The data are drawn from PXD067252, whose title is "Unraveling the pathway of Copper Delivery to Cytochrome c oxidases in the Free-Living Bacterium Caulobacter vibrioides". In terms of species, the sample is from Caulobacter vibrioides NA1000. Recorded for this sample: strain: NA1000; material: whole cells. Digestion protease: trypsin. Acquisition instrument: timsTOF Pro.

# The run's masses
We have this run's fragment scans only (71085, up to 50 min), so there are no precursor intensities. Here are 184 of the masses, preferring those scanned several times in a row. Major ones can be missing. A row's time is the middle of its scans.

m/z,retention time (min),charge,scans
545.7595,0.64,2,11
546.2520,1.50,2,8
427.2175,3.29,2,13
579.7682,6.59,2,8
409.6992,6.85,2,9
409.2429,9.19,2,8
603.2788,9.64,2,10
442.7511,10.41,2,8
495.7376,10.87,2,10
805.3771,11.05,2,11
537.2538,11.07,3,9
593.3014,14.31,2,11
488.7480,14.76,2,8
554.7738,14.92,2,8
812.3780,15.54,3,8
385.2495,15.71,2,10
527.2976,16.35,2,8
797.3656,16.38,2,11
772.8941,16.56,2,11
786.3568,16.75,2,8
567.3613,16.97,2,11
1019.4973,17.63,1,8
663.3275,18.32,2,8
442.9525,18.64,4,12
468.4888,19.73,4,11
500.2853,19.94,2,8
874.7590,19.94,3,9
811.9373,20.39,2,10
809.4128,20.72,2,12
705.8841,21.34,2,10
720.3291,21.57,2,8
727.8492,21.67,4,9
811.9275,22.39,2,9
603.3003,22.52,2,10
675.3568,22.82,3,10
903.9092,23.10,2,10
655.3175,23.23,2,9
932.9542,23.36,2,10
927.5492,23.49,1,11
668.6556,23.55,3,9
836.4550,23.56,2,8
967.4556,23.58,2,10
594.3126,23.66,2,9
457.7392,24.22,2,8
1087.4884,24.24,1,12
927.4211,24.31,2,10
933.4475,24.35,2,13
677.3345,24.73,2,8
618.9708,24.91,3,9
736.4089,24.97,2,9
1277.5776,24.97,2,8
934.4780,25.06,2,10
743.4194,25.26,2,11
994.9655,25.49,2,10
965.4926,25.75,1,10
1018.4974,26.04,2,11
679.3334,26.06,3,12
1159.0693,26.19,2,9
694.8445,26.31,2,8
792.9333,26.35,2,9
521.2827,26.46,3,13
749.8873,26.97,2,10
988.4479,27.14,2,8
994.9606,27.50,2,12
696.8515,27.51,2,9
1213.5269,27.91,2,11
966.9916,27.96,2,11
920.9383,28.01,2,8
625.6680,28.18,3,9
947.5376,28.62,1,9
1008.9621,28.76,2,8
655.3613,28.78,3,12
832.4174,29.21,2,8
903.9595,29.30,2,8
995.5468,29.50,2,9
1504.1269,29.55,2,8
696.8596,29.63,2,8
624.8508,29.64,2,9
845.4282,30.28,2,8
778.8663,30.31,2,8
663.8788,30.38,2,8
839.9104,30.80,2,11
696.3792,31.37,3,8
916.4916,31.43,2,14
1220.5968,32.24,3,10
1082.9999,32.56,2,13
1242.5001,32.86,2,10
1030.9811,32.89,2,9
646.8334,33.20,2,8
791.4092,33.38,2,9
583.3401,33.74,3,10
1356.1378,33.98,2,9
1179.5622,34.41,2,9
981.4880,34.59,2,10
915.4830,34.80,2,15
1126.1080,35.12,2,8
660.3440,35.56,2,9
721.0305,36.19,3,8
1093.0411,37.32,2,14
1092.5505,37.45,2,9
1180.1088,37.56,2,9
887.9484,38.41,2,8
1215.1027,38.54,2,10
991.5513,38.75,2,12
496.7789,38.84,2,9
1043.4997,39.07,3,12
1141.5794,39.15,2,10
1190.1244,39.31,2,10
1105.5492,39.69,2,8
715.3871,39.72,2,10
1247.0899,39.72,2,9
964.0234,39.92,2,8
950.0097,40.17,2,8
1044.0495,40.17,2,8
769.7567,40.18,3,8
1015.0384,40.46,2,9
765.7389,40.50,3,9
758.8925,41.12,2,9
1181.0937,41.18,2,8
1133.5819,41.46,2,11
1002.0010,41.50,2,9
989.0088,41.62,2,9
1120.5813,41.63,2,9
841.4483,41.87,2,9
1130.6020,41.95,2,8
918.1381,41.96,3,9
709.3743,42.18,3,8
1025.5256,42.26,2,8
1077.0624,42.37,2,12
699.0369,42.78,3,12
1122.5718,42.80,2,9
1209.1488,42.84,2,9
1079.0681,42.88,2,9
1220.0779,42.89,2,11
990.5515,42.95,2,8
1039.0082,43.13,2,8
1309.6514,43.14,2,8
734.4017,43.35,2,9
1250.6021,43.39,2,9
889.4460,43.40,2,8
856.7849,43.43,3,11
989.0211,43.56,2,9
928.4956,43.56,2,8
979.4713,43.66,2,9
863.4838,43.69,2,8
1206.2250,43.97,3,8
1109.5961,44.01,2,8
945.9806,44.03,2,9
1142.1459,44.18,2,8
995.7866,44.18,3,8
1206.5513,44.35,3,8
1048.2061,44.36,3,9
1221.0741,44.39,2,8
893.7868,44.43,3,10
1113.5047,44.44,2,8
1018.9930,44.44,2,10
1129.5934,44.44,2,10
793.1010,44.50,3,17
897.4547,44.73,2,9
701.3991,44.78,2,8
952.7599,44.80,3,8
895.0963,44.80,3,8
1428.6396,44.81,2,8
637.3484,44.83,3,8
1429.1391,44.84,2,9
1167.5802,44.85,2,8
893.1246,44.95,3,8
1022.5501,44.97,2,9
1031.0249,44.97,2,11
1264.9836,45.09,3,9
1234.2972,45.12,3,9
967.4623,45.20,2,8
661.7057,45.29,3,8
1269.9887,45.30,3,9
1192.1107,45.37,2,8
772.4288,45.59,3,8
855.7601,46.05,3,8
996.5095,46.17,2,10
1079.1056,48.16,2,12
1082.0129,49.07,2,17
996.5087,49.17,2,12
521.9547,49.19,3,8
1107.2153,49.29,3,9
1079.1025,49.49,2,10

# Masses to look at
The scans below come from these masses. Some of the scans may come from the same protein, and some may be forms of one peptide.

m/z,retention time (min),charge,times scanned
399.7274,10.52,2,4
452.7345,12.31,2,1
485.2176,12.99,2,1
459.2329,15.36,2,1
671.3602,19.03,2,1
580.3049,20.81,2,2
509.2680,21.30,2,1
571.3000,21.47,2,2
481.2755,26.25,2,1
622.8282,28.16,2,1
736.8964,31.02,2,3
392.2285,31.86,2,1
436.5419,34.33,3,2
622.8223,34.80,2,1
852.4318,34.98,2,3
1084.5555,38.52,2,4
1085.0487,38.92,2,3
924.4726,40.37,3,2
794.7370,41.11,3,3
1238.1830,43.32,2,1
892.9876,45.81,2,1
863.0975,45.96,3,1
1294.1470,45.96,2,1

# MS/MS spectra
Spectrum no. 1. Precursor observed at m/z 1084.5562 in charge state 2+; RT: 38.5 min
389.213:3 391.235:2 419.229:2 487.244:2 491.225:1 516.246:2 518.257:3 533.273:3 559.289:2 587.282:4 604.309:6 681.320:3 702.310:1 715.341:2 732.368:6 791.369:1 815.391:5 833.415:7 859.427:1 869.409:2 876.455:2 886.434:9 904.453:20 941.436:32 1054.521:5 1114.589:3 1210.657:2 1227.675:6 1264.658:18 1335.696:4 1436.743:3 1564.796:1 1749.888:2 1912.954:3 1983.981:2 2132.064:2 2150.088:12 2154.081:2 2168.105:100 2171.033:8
What it could be:
1) LAAYNAQTAPLLPYYEGQGK	99%
Protein: Adenylate kinase (adk, B8H4F5)
Assigned peaks:
  389.213 y4
  391.235 a4
  419.229 b4
  516.246 b5-NH3
  518.257 y5
  533.273 b5
  587.282 b6-NH3
  604.309 b6
  681.320 y6
  715.341 b7-NH3
  732.368 b7
  833.415 b8
  876.455 a9
  886.434 b9-H2O
  904.453 b9
  941.436 y8
  1054.521 y9
  1114.589 b11
  1210.657 b12-NH3
  1227.675 b12
  1264.658 y11
  1335.696 y12
  1436.743 y13
  1564.796 y14
  1749.888 y16
  1912.954 y17
  1983.981 y18
  2168.105 p

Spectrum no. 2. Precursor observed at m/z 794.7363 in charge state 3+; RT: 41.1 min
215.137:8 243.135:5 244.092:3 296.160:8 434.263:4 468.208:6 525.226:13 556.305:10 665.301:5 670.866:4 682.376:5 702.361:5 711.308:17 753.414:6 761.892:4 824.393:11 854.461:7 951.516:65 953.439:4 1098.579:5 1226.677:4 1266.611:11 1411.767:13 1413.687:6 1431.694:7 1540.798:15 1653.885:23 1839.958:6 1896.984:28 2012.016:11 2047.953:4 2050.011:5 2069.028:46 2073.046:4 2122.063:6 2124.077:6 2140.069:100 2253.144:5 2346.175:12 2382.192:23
What it could be:
1) ELAGDGWLEANKFPTATFVSTK	99%
Protein: YceI-family periplasmic protein (CCNA_03503, A0A0H3CBR8)
Assigned peaks:
  215.137 a2
  243.135 b2
  244.092 internal AGD
  296.160 b3-H2O
  434.263 y4
  468.208 b5-H2O
  525.226 b6-H2O
  670.866 y12²⁺
  682.376 y6
  711.308 b7-H2O
  753.414 y7
  761.892 y14-H2O²⁺
  824.393 b8-H2O
  854.461 y8
  951.516 y9
  953.439 b9-H2O
  1098.579 y10
  1226.677 y11
  1266.611 b12-H2O
  1411.767 y13
  1413.687 b13-H2O
  1431.694 b13
  1540.798 y14
  1653.885 y15
  1839.958 y16
  1896.984 y17
  2012.016 y18
  2069.028 y19
  2122.063 y20-H2O
  2140.069 y20
  2253.144 y21
  2382.192 p

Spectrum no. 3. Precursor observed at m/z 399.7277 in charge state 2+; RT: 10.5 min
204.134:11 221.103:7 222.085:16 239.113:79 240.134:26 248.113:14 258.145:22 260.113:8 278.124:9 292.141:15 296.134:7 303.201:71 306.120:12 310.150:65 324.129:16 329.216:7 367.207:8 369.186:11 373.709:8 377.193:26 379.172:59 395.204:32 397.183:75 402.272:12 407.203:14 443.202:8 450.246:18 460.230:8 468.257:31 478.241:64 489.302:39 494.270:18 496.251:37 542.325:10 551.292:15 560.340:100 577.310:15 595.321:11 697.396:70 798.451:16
What it could be:
1) THASVVGK	99%
Protein: YceI-family periplasmic protein (CCNA_03503, A0A0H3CBR8)
Assigned peaks:
  204.134 y2
  221.103 b2-H2O
  239.113 b2
  240.134 internal ASV-H2O
  258.145 internal ASV
  278.124 internal HAS-H2O
  292.141 b3-H2O
  296.134 internal HAS
  303.201 y3
  310.150 b3
  369.186 a4
  379.172 b4-H2O
  395.204 internal HASV
  397.183 b4
  402.272 y4
  468.257 a5
  478.241 b5-H2O
  489.302 y5
  496.251 b5
  542.325 y6-H2O
  560.340 y6
  577.310 b6-H2O
  595.321 b6
  697.396 y7

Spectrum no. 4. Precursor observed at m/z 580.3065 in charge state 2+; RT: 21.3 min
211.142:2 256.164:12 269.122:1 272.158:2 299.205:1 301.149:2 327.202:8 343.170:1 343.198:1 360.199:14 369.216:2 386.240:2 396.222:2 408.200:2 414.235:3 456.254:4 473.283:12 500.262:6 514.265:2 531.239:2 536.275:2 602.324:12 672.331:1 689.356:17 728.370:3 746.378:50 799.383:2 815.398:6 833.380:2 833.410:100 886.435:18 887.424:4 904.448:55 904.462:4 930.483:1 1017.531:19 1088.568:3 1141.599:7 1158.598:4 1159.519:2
What it could be:
1) AAIASGSELGQR	99%
Protein: Adenylate kinase (adk, B8H4F5)
Assigned peaks:
  256.164 b3
  272.158 internal IAS
  299.205 a4
  327.202 b4
  343.170 y3-NH3
  343.198 internal AIAS
  360.199 y3
  386.240 a5
  396.222 b5-H2O
  408.200 y8-H2O²⁺
  414.235 b5
  456.254 y4-NH3
  473.283 y4
  500.262 y10-H2O²⁺
  536.275 y11-NH3²⁺
  602.324 y5
  672.331 y6-NH3
  689.356 y6
  728.370 y7-H2O
  746.378 y7
  815.398 y8-H2O
  833.410 y8
  886.435 y9-H2O
  887.424 y9-NH3
  904.448 y9
  1017.531 y10
  1088.568 y11

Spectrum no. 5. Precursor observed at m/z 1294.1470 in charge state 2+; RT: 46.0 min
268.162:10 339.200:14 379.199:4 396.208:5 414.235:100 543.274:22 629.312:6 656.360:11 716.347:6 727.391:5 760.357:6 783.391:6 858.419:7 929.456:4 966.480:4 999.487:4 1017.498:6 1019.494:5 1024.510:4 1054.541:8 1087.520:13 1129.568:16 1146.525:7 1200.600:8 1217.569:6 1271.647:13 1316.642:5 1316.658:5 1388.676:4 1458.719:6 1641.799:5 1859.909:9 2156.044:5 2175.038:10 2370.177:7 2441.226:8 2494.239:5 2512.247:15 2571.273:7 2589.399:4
What it could be:
1) LTELDGMGTVEAVAASIDSALEPVAAG	99%
Protein: Adenylate kinase (adk, B8H4F5)
Assigned peaks:
  339.200 internal PVAA
  414.235 y5
  543.274 y6
  629.312 b6
  656.360 y7
  727.391 y8
  760.357 b7
  929.456 y10
  999.487 b10-H2O
  1017.498 b10
  1129.568 y12
  1146.525 b11
  1200.600 y13
  1217.569 b12
  1271.647 y14
  1316.642 b13
  1458.719 b15
  2156.044 b22-H2O
  2370.177 b24
  2441.226 b25
  2494.239 b26-H2O
  2512.247 b26

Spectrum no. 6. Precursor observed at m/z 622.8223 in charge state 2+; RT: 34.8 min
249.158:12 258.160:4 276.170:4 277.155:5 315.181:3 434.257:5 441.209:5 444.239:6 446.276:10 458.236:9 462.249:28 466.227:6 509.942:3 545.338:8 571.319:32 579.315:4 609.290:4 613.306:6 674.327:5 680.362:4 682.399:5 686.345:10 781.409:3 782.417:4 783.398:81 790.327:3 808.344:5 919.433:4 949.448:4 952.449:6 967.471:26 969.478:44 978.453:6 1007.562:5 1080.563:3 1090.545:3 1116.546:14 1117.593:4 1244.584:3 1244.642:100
What it could be:
1) KFWPDLPADR	99%
Protein: Aminobutyraldehyde dehydrogenase (CCNA_03278, A0A0H3CB81)
Assigned peaks:
  258.160 b2-H2O
  276.170 b2
  277.155 y5-H2O²⁺
  434.257 a3
  441.209 y4-NH3
  444.239 b3-H2O
  458.236 y4
  462.249 b3
  571.319 y5
  609.290 internal PDLPAD
  674.327 b5
  686.345 y6
  783.398 y7
  952.449 y8-NH3
  969.478 y8
  1116.546 y9
  1244.642 p

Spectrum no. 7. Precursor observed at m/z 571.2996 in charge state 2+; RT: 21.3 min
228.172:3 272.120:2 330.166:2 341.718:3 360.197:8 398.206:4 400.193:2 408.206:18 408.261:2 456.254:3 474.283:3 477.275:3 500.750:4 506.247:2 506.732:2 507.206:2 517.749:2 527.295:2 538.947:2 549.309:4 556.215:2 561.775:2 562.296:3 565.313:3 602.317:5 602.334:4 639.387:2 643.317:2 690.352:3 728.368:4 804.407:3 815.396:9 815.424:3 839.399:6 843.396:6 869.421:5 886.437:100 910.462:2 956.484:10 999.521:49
What it could be:
1) AAIASGS(-h2o)ELGQR	30%
2) AAIAS(-h2o)GSELGQR	10%
The fragments leave the site open.
Protein: Adenylate kinase (adk, B8H4F5), if the peptide is right
Assigned peaks (first sequence):
  228.172 a3
  360.197 y3
  408.206 y8²⁺
  456.254 y4-NH3
  562.296 p-H2O²⁺
  602.334 y5
  728.368 y7
  815.396 y8
  869.421 y9-NH3
  886.437 y9
  999.521 y10

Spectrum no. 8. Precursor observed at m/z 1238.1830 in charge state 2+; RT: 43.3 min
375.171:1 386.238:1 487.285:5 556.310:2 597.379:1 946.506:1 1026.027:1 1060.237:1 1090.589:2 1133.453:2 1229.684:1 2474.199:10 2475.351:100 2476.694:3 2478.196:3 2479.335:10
What it could be:
1) GVTKPIVLDVTFNGVGSGFVPGSVK selected as M+1	35%
2) GVTKPIVLDVTFN(deam)GVGSGFVPGSVK	25%
The 1 Da shift has two readings: isotope or deamidation.
Protein: YceI-family periplasmic protein (CCNA_03503, A0A0H3CBR8), if the peptide is right
Assigned peaks (first sequence):
  386.238 b4
  487.285 y5
  1090.589 y12

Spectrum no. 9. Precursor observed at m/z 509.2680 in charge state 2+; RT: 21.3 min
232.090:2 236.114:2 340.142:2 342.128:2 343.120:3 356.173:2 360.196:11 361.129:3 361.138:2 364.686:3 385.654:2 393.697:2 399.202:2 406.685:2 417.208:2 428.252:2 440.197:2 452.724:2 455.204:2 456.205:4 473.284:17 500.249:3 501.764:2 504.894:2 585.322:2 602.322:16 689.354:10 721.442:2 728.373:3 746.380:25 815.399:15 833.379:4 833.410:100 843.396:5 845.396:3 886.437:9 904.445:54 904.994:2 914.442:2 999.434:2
Relative to scan 4, this peptide measures about 142.08 Da lighter. Recurring here: that scan's y3, y4, y5, y6, y7, y8 and y9.
What it could be:
1) IASGSELGQR	99%
Protein: Adenylate kinase (adk, B8H4F5)
Assigned peaks:
  232.090 internal SGS
  360.196 y3
  364.686 y7-H2O²⁺
  417.208 y8²⁺
  452.724 y9²⁺
  473.284 y4
  602.322 y5
  689.354 y6
  728.373 y7-H2O
  746.380 y7
  815.399 y8-H2O
  833.410 y8
  886.437 y9-H2O
  904.445 y9

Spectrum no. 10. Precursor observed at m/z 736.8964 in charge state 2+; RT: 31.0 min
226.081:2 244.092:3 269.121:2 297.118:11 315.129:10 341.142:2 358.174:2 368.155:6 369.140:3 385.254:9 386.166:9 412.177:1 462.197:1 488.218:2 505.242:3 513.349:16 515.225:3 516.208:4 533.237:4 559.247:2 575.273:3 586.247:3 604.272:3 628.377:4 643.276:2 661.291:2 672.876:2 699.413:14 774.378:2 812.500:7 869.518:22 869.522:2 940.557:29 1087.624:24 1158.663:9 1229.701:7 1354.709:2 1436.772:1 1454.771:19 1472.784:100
What it could be:
1) ENAAFAGLADKPIR	99%
Protein: Methyltransferase (CCNA_01246, A0A0H3C7H4)
Assigned peaks:
  226.081 b2-H2O
  244.092 b2
  297.118 b3-H2O
  315.129 b3
  358.174 a4
  368.155 b4-H2O
  369.140 b4-NH3
  385.254 y3
  386.166 b4
  505.242 a5
  513.349 y4
  515.225 b5-H2O
  516.208 b5-NH3
  533.237 b5
  604.272 b6
  628.377 y5
  643.276 b7-H2O
  661.291 b7
  699.413 y6
  774.378 b8
  812.500 y7
  869.522 y8
  940.557 y9
  1087.624 y10
  1158.663 y11
  1229.701 y12
  1472.784 p

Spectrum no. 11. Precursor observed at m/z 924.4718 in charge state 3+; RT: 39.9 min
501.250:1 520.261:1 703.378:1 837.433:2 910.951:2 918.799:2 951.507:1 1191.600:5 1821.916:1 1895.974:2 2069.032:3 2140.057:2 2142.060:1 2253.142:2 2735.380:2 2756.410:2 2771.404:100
Compared with scan 2, this peptide measures about 389.21 Da heavier. Shared peaks include that scan's y9, y19, y20 and y21.
What it could be:
1) FNKELAGDGWLEANKFPTATFVSTK	90%
Protein: YceI-family periplasmic protein (CCNA_03503, A0A0H3CBR8)
Assigned peaks:
  501.250 b4-H2O
  703.378 b6
  837.433 b15²⁺
  910.951 b16²⁺
  918.799 p-NH3³⁺
  951.507 y9
  1191.600 y22²⁺
  2069.032 y19
  2140.057 y20
  2253.142 y21
  2771.404 p

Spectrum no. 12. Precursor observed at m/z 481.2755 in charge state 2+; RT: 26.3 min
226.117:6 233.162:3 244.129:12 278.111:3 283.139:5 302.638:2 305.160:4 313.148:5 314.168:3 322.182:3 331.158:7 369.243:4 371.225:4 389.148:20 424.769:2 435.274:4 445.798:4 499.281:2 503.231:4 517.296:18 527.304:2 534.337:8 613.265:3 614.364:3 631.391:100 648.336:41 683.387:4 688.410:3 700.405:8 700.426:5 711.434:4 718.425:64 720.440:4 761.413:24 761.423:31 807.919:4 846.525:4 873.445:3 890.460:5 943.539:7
What it could be:
1) DKSPVLFR	99%
Protein: MarR-family transcriptional regulator (CCNA_00939, A0A0H3C601)
Assigned peaks:
  226.117 b2-H2O
  244.129 b2
  305.160 y2-NH3
  313.148 b3-H2O
  322.182 y2
  331.158 b3
  435.274 y3
  534.337 y4
  614.364 y5-NH3
  631.391 y5
  700.405 y6-H2O
  718.425 y6
  846.525 y7

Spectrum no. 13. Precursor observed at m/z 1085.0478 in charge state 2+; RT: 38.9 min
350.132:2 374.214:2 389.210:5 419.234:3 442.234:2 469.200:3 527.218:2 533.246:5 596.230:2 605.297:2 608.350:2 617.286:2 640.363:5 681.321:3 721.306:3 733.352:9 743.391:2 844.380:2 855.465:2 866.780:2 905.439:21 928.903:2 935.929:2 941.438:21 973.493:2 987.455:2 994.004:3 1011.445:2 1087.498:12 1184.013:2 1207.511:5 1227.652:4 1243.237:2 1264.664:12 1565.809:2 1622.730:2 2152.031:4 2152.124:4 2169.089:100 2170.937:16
Against scan 1, the neutral mass is about 0.98 Da heavier. The peaks in common include scan 1's b4, y4, y6, y8 and y11. Shifted by that mass: that scan's b6 to 605.297, b7 to 733.352, b9 to 905.439.
What it could be:
1) LAAYN(deam)AQTAPLLPYYEGQGK	75%
2) LAAYNAQ(deam)TAPLLPYYEGQGK	15%
The fragments leave the site open.
Protein: Adenylate kinase (adk, B8H4F5)
Assigned peaks (first sequence):
  389.210 y4
  419.234 b4
  605.297 b6
  681.321 y6
  733.352 b7
  844.380 y7
  905.439 b9
  941.438 y8
  1264.664 y11
  2169.089 p

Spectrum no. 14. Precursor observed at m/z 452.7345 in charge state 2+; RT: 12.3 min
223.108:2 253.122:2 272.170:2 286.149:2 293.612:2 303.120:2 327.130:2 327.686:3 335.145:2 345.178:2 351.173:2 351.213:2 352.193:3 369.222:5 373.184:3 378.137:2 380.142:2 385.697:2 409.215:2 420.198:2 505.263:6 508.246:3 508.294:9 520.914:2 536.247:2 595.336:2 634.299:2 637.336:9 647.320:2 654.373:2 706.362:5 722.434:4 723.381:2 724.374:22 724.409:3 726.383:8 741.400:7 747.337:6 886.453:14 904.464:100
What it could be:
1) YSERPPR	99%
Protein: MarR-family transcriptional regulator (CCNA_00939, A0A0H3C601)
Assigned peaks:
  223.108 a2
  272.170 y2
  327.686 y5²⁺
  351.213 y3-H2O
  352.193 y3-NH3
  369.222 y3
  373.184 internal SER
  380.142 b3
  508.246 a4
  508.294 y4-NH3
  536.247 b4
  637.336 y5-NH3
  654.373 y5
  723.381 y6-H2O
  724.374 y6-NH3
  741.400 y6
  904.464 p

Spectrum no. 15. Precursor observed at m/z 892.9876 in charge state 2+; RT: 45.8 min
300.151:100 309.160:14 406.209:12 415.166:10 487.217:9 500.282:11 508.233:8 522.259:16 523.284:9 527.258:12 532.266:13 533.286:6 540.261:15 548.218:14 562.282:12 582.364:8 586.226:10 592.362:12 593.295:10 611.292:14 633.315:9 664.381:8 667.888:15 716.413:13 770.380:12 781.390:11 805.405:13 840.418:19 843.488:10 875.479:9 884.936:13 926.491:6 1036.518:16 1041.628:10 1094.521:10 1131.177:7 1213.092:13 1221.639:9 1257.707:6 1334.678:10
What it could be:
1) GELVTDEIVIALIEDR	60%
Protein: Adenylate kinase (adk, B8H4F5), if the peptide is right
Assigned peaks:
  300.151 b3
  532.266 y4
  1041.628 y9

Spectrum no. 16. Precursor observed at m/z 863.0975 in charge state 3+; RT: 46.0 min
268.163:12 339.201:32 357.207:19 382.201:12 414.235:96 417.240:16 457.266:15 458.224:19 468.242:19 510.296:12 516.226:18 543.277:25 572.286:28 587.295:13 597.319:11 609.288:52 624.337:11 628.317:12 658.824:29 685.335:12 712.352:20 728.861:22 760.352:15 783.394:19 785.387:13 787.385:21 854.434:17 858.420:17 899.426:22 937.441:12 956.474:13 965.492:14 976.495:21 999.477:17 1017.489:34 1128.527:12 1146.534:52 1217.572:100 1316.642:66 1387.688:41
Same neutral mass as scan 5, in a different charge state and at about the same time. The peaks in common include scan 5's b7, b10, b11, b12, b13, y5 and y6.
What it could be:
1) LTELDGMGTVEAVAASIDSALEPVAAG	90%
Protein: Adenylate kinase (adk, B8H4F5)
Assigned peaks:
  268.163 internal PVA
  339.201 internal PVAA
  414.235 y5
  457.266 b4
  543.277 y6
  572.286 b5
  760.352 b7
  999.477 b10-H2O
  1017.489 b10
  1128.527 b11-H2O
  1146.534 b11
  1217.572 b12
  1316.642 b13
  1387.688 b14

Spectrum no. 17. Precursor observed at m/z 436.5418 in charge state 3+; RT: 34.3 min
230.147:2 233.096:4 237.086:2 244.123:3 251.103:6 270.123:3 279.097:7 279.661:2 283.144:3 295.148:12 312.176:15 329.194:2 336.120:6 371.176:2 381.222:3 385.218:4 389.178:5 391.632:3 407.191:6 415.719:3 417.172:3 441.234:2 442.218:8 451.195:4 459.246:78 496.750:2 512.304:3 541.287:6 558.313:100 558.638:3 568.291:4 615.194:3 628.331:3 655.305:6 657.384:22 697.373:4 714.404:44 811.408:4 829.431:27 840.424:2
What it could be:
1) C(cam)GKLVVATSEDE	55%
Protein: Aminobutyraldehyde dehydrogenase (CCNA_03278, A0A0H3CB81), if the peptide is right
Assigned peaks:
  279.661 b5²⁺
  329.194 b6²⁺
  441.234 b4-H2O
  442.218 b4-NH3
  459.246 b4
  541.287 b5-NH3
  558.313 b5
  657.384 b6

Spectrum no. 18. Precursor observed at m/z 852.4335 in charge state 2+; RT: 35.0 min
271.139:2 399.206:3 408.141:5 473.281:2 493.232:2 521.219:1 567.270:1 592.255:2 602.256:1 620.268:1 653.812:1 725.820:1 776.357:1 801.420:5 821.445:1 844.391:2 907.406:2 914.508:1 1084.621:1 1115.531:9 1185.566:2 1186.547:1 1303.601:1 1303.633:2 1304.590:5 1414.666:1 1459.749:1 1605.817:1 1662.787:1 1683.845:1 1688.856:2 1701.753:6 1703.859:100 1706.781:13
What it could be:
1) VSGAAM(ox)SGLLAQELQGR	90%
Protein: Methyltransferase (CCNA_01246, A0A0H3C7H4)
Assigned peaks:
  473.281 y4
  602.256 b7-H2O
  620.268 b7
  801.420 y7
  914.508 y8
  1084.621 y10

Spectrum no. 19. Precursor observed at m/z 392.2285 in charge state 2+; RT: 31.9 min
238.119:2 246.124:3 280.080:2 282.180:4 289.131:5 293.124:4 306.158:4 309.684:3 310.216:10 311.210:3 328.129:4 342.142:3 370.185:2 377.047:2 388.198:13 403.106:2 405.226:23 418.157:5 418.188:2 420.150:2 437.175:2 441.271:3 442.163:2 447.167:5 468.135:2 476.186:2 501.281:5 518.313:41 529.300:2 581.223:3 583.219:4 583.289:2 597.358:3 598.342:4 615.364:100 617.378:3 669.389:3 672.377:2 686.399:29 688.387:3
What it could be:
1) PAPIVMR	99%
Protein: Methyltransferase (CCNA_01246, A0A0H3C7H4)
Assigned peaks:
  282.180 internal API
  289.131 y2-NH3
  306.158 y2
  388.198 y3-NH3
  405.226 y3
  501.281 y4-NH3
  518.313 y4
  598.342 y5-NH3
  615.364 y5
  686.399 y6

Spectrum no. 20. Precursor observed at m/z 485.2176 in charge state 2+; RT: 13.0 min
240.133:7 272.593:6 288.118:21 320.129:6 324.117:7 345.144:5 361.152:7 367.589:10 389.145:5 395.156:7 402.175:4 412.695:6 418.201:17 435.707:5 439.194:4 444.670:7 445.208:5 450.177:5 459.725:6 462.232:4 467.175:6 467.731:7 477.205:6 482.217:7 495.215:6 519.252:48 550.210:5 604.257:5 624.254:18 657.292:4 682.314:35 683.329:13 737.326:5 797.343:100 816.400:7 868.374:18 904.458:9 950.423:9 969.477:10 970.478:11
What it could be:
1) TADYTNER	99%
Protein: MarR-family transcriptional regulator (CCNA_00939, A0A0H3C601)
Assigned peaks:
  288.118 b3
  418.201 y3
  519.252 y4
  682.314 y5
  797.343 y6
  868.374 y7

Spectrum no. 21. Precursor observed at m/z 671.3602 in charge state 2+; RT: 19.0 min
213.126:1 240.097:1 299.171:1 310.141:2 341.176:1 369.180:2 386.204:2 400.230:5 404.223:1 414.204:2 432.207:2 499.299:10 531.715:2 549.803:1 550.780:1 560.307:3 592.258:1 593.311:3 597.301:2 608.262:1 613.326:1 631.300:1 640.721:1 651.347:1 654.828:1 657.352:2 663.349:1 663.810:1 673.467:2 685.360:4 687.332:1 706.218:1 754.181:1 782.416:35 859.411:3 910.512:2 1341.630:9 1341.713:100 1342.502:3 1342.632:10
What it could be:
1) GVSSTKPADVPAGR	99%
Protein: YceI-family periplasmic protein (CCNA_03503, A0A0H3CBR8)
Assigned peaks:
  400.230 y4
  414.204 b5-H2O
  432.207 b5
  499.299 y5
  549.803 y11²⁺
  560.307 b6
  593.311 y12²⁺
  597.301 y6-NH3
  657.352 b7
  685.360 y7
  782.416 y8
  910.512 y9
  1341.713 p

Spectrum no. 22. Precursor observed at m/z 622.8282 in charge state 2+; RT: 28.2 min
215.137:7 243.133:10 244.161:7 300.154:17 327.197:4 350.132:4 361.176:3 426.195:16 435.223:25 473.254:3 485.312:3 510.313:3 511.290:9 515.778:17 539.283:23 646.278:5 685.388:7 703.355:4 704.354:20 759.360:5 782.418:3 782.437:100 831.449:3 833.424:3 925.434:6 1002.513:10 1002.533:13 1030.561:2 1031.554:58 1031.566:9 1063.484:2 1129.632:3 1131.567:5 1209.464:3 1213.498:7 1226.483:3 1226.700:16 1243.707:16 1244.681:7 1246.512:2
What it could be:
1) IEGYPAEQIPK	99%
Protein: Aminobutyraldehyde dehydrogenase (CCNA_03278, A0A0H3CB81)
Assigned peaks:
  215.137 a2
  243.133 b2
  244.161 y2
  300.154 b3
  350.132 internal EGY
  426.195 internal PAEQ
  473.254 y8²⁺
  485.312 y4
  539.283 internal PAEQI
  685.388 y6
  782.437 y7
  1002.533 y9
  1131.567 y10

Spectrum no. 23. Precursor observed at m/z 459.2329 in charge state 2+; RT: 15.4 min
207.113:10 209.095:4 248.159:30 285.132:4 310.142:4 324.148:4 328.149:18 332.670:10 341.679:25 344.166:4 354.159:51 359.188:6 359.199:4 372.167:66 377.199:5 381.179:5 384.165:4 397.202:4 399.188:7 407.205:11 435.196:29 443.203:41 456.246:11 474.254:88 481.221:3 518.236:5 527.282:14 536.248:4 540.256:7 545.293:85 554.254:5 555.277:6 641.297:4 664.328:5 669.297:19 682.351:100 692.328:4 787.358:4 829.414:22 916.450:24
What it could be: no reliable match
Several fragments fit a peptide of similar m/z: SFHAPETK [z=2] - y2 248.159, b3 372.167, b4 443.203, y4 474.254, b5 540.256, y5 545.293, b6 669.297, y6 682.351

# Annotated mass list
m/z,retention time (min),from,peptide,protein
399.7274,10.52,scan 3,THASVVGK,YceI-family periplasmic protein (A0A0H3CBR8)
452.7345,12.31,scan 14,YSERPPR,MarR-family transcriptional regulator (A0A0H3C601)
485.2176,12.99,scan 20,TADYTNER,MarR-family transcriptional regulator (A0A0H3C601)
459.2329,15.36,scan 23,unlabelled,-
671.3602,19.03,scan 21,GVSSTKPADVPAGR,YceI-family periplasmic protein (A0A0H3CBR8)
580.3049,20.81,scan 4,AAIASGSELGQR,adk
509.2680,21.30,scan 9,IASGSELGQR,adk
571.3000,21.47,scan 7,AAIASGS(-h2o)ELGQR (only a guess),"adk, if the peptide is right"
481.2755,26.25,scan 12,DKSPVLFR,MarR-family transcriptional regulator (A0A0H3C601)
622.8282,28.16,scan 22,IEGYPAEQIPK,Aminobutyraldehyde dehydrogenase (A0A0H3CB81)
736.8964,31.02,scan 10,ENAAFAGLADKPIR,Methyltransferase (A0A0H3C7H4)
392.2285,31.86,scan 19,PAPIVMR,Methyltransferase (A0A0H3C7H4)
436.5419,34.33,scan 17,C(cam)GKLVVATSEDE (uncertain),"Aminobutyraldehyde dehydrogenase (A0A0H3CB81), if the peptide is right"
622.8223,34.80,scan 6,KFWPDLPADR,Aminobutyraldehyde dehydrogenase (A0A0H3CB81)
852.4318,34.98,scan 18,VSGAAM(ox)SGLLAQELQGR,Methyltransferase (A0A0H3C7H4)
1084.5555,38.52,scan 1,LAAYNAQTAPLLPYYEGQGK,adk
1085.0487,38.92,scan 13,LAAYN(deam)AQTAPLLPYYEGQGK (site uncertain),adk
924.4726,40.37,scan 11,FNKELAGDGWLEANKFPTATFVSTK,YceI-family periplasmic protein (A0A0H3CBR8)
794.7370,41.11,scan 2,ELAGDGWLEANKFPTATFVSTK,YceI-family periplasmic protein (A0A0H3CBR8)
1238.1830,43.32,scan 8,GVTKPIVLDVTFNGVGSGFVPGSVK selected as M+1 (only a guess),"YceI-family periplasmic protein (A0A0H3CBR8), if the peptide is right"
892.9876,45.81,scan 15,GELVTDEIVIALIEDR (uncertain),"adk, if the peptide is right"
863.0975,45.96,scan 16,LTELDGMGTVEAVAASIDSALEPVAAG,adk
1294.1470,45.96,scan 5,LTELDGMGTVEAVAASIDSALEPVAAG,adk

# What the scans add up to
- Scans 1, 4, 5, 9, 13 and 16: 4 peptides of Adenylate kinase (adk, B8H4F5). These scans cover residues 37-48 and 145-191 of its 191 residues. Scans 7 and 15 may belong here too.
- Scans 2, 3, 11 and 21: 4 peptides of YceI-family periplasmic protein (CCNA_03503, A0A0H3CBR8). These scans cover residues 30-43, 49-56 and 108-132 of its 213 residues. Scan 8 may belong here too.
- Scans 6 and 22: 2 peptides of Aminobutyraldehyde dehydrogenase (CCNA_03278, A0A0H3CB81). These scans cover residues 217-227 and 299-308 of its 372 residues. Scan 17 may belong here too.
- Scans 10, 18 and 19: 3 peptides of Methyltransferase (CCNA_01246, A0A0H3C7H4). These scans cover residues 7-13, 170-183 and 255-271 of its 303 residues.
- Scans 12, 14 and 20: 3 peptides of MarR-family transcriptional regulator (CCNA_00939, A0A0H3C601). These scans cover residues 4-11, 72-78 and 109-116 of its 167 residues.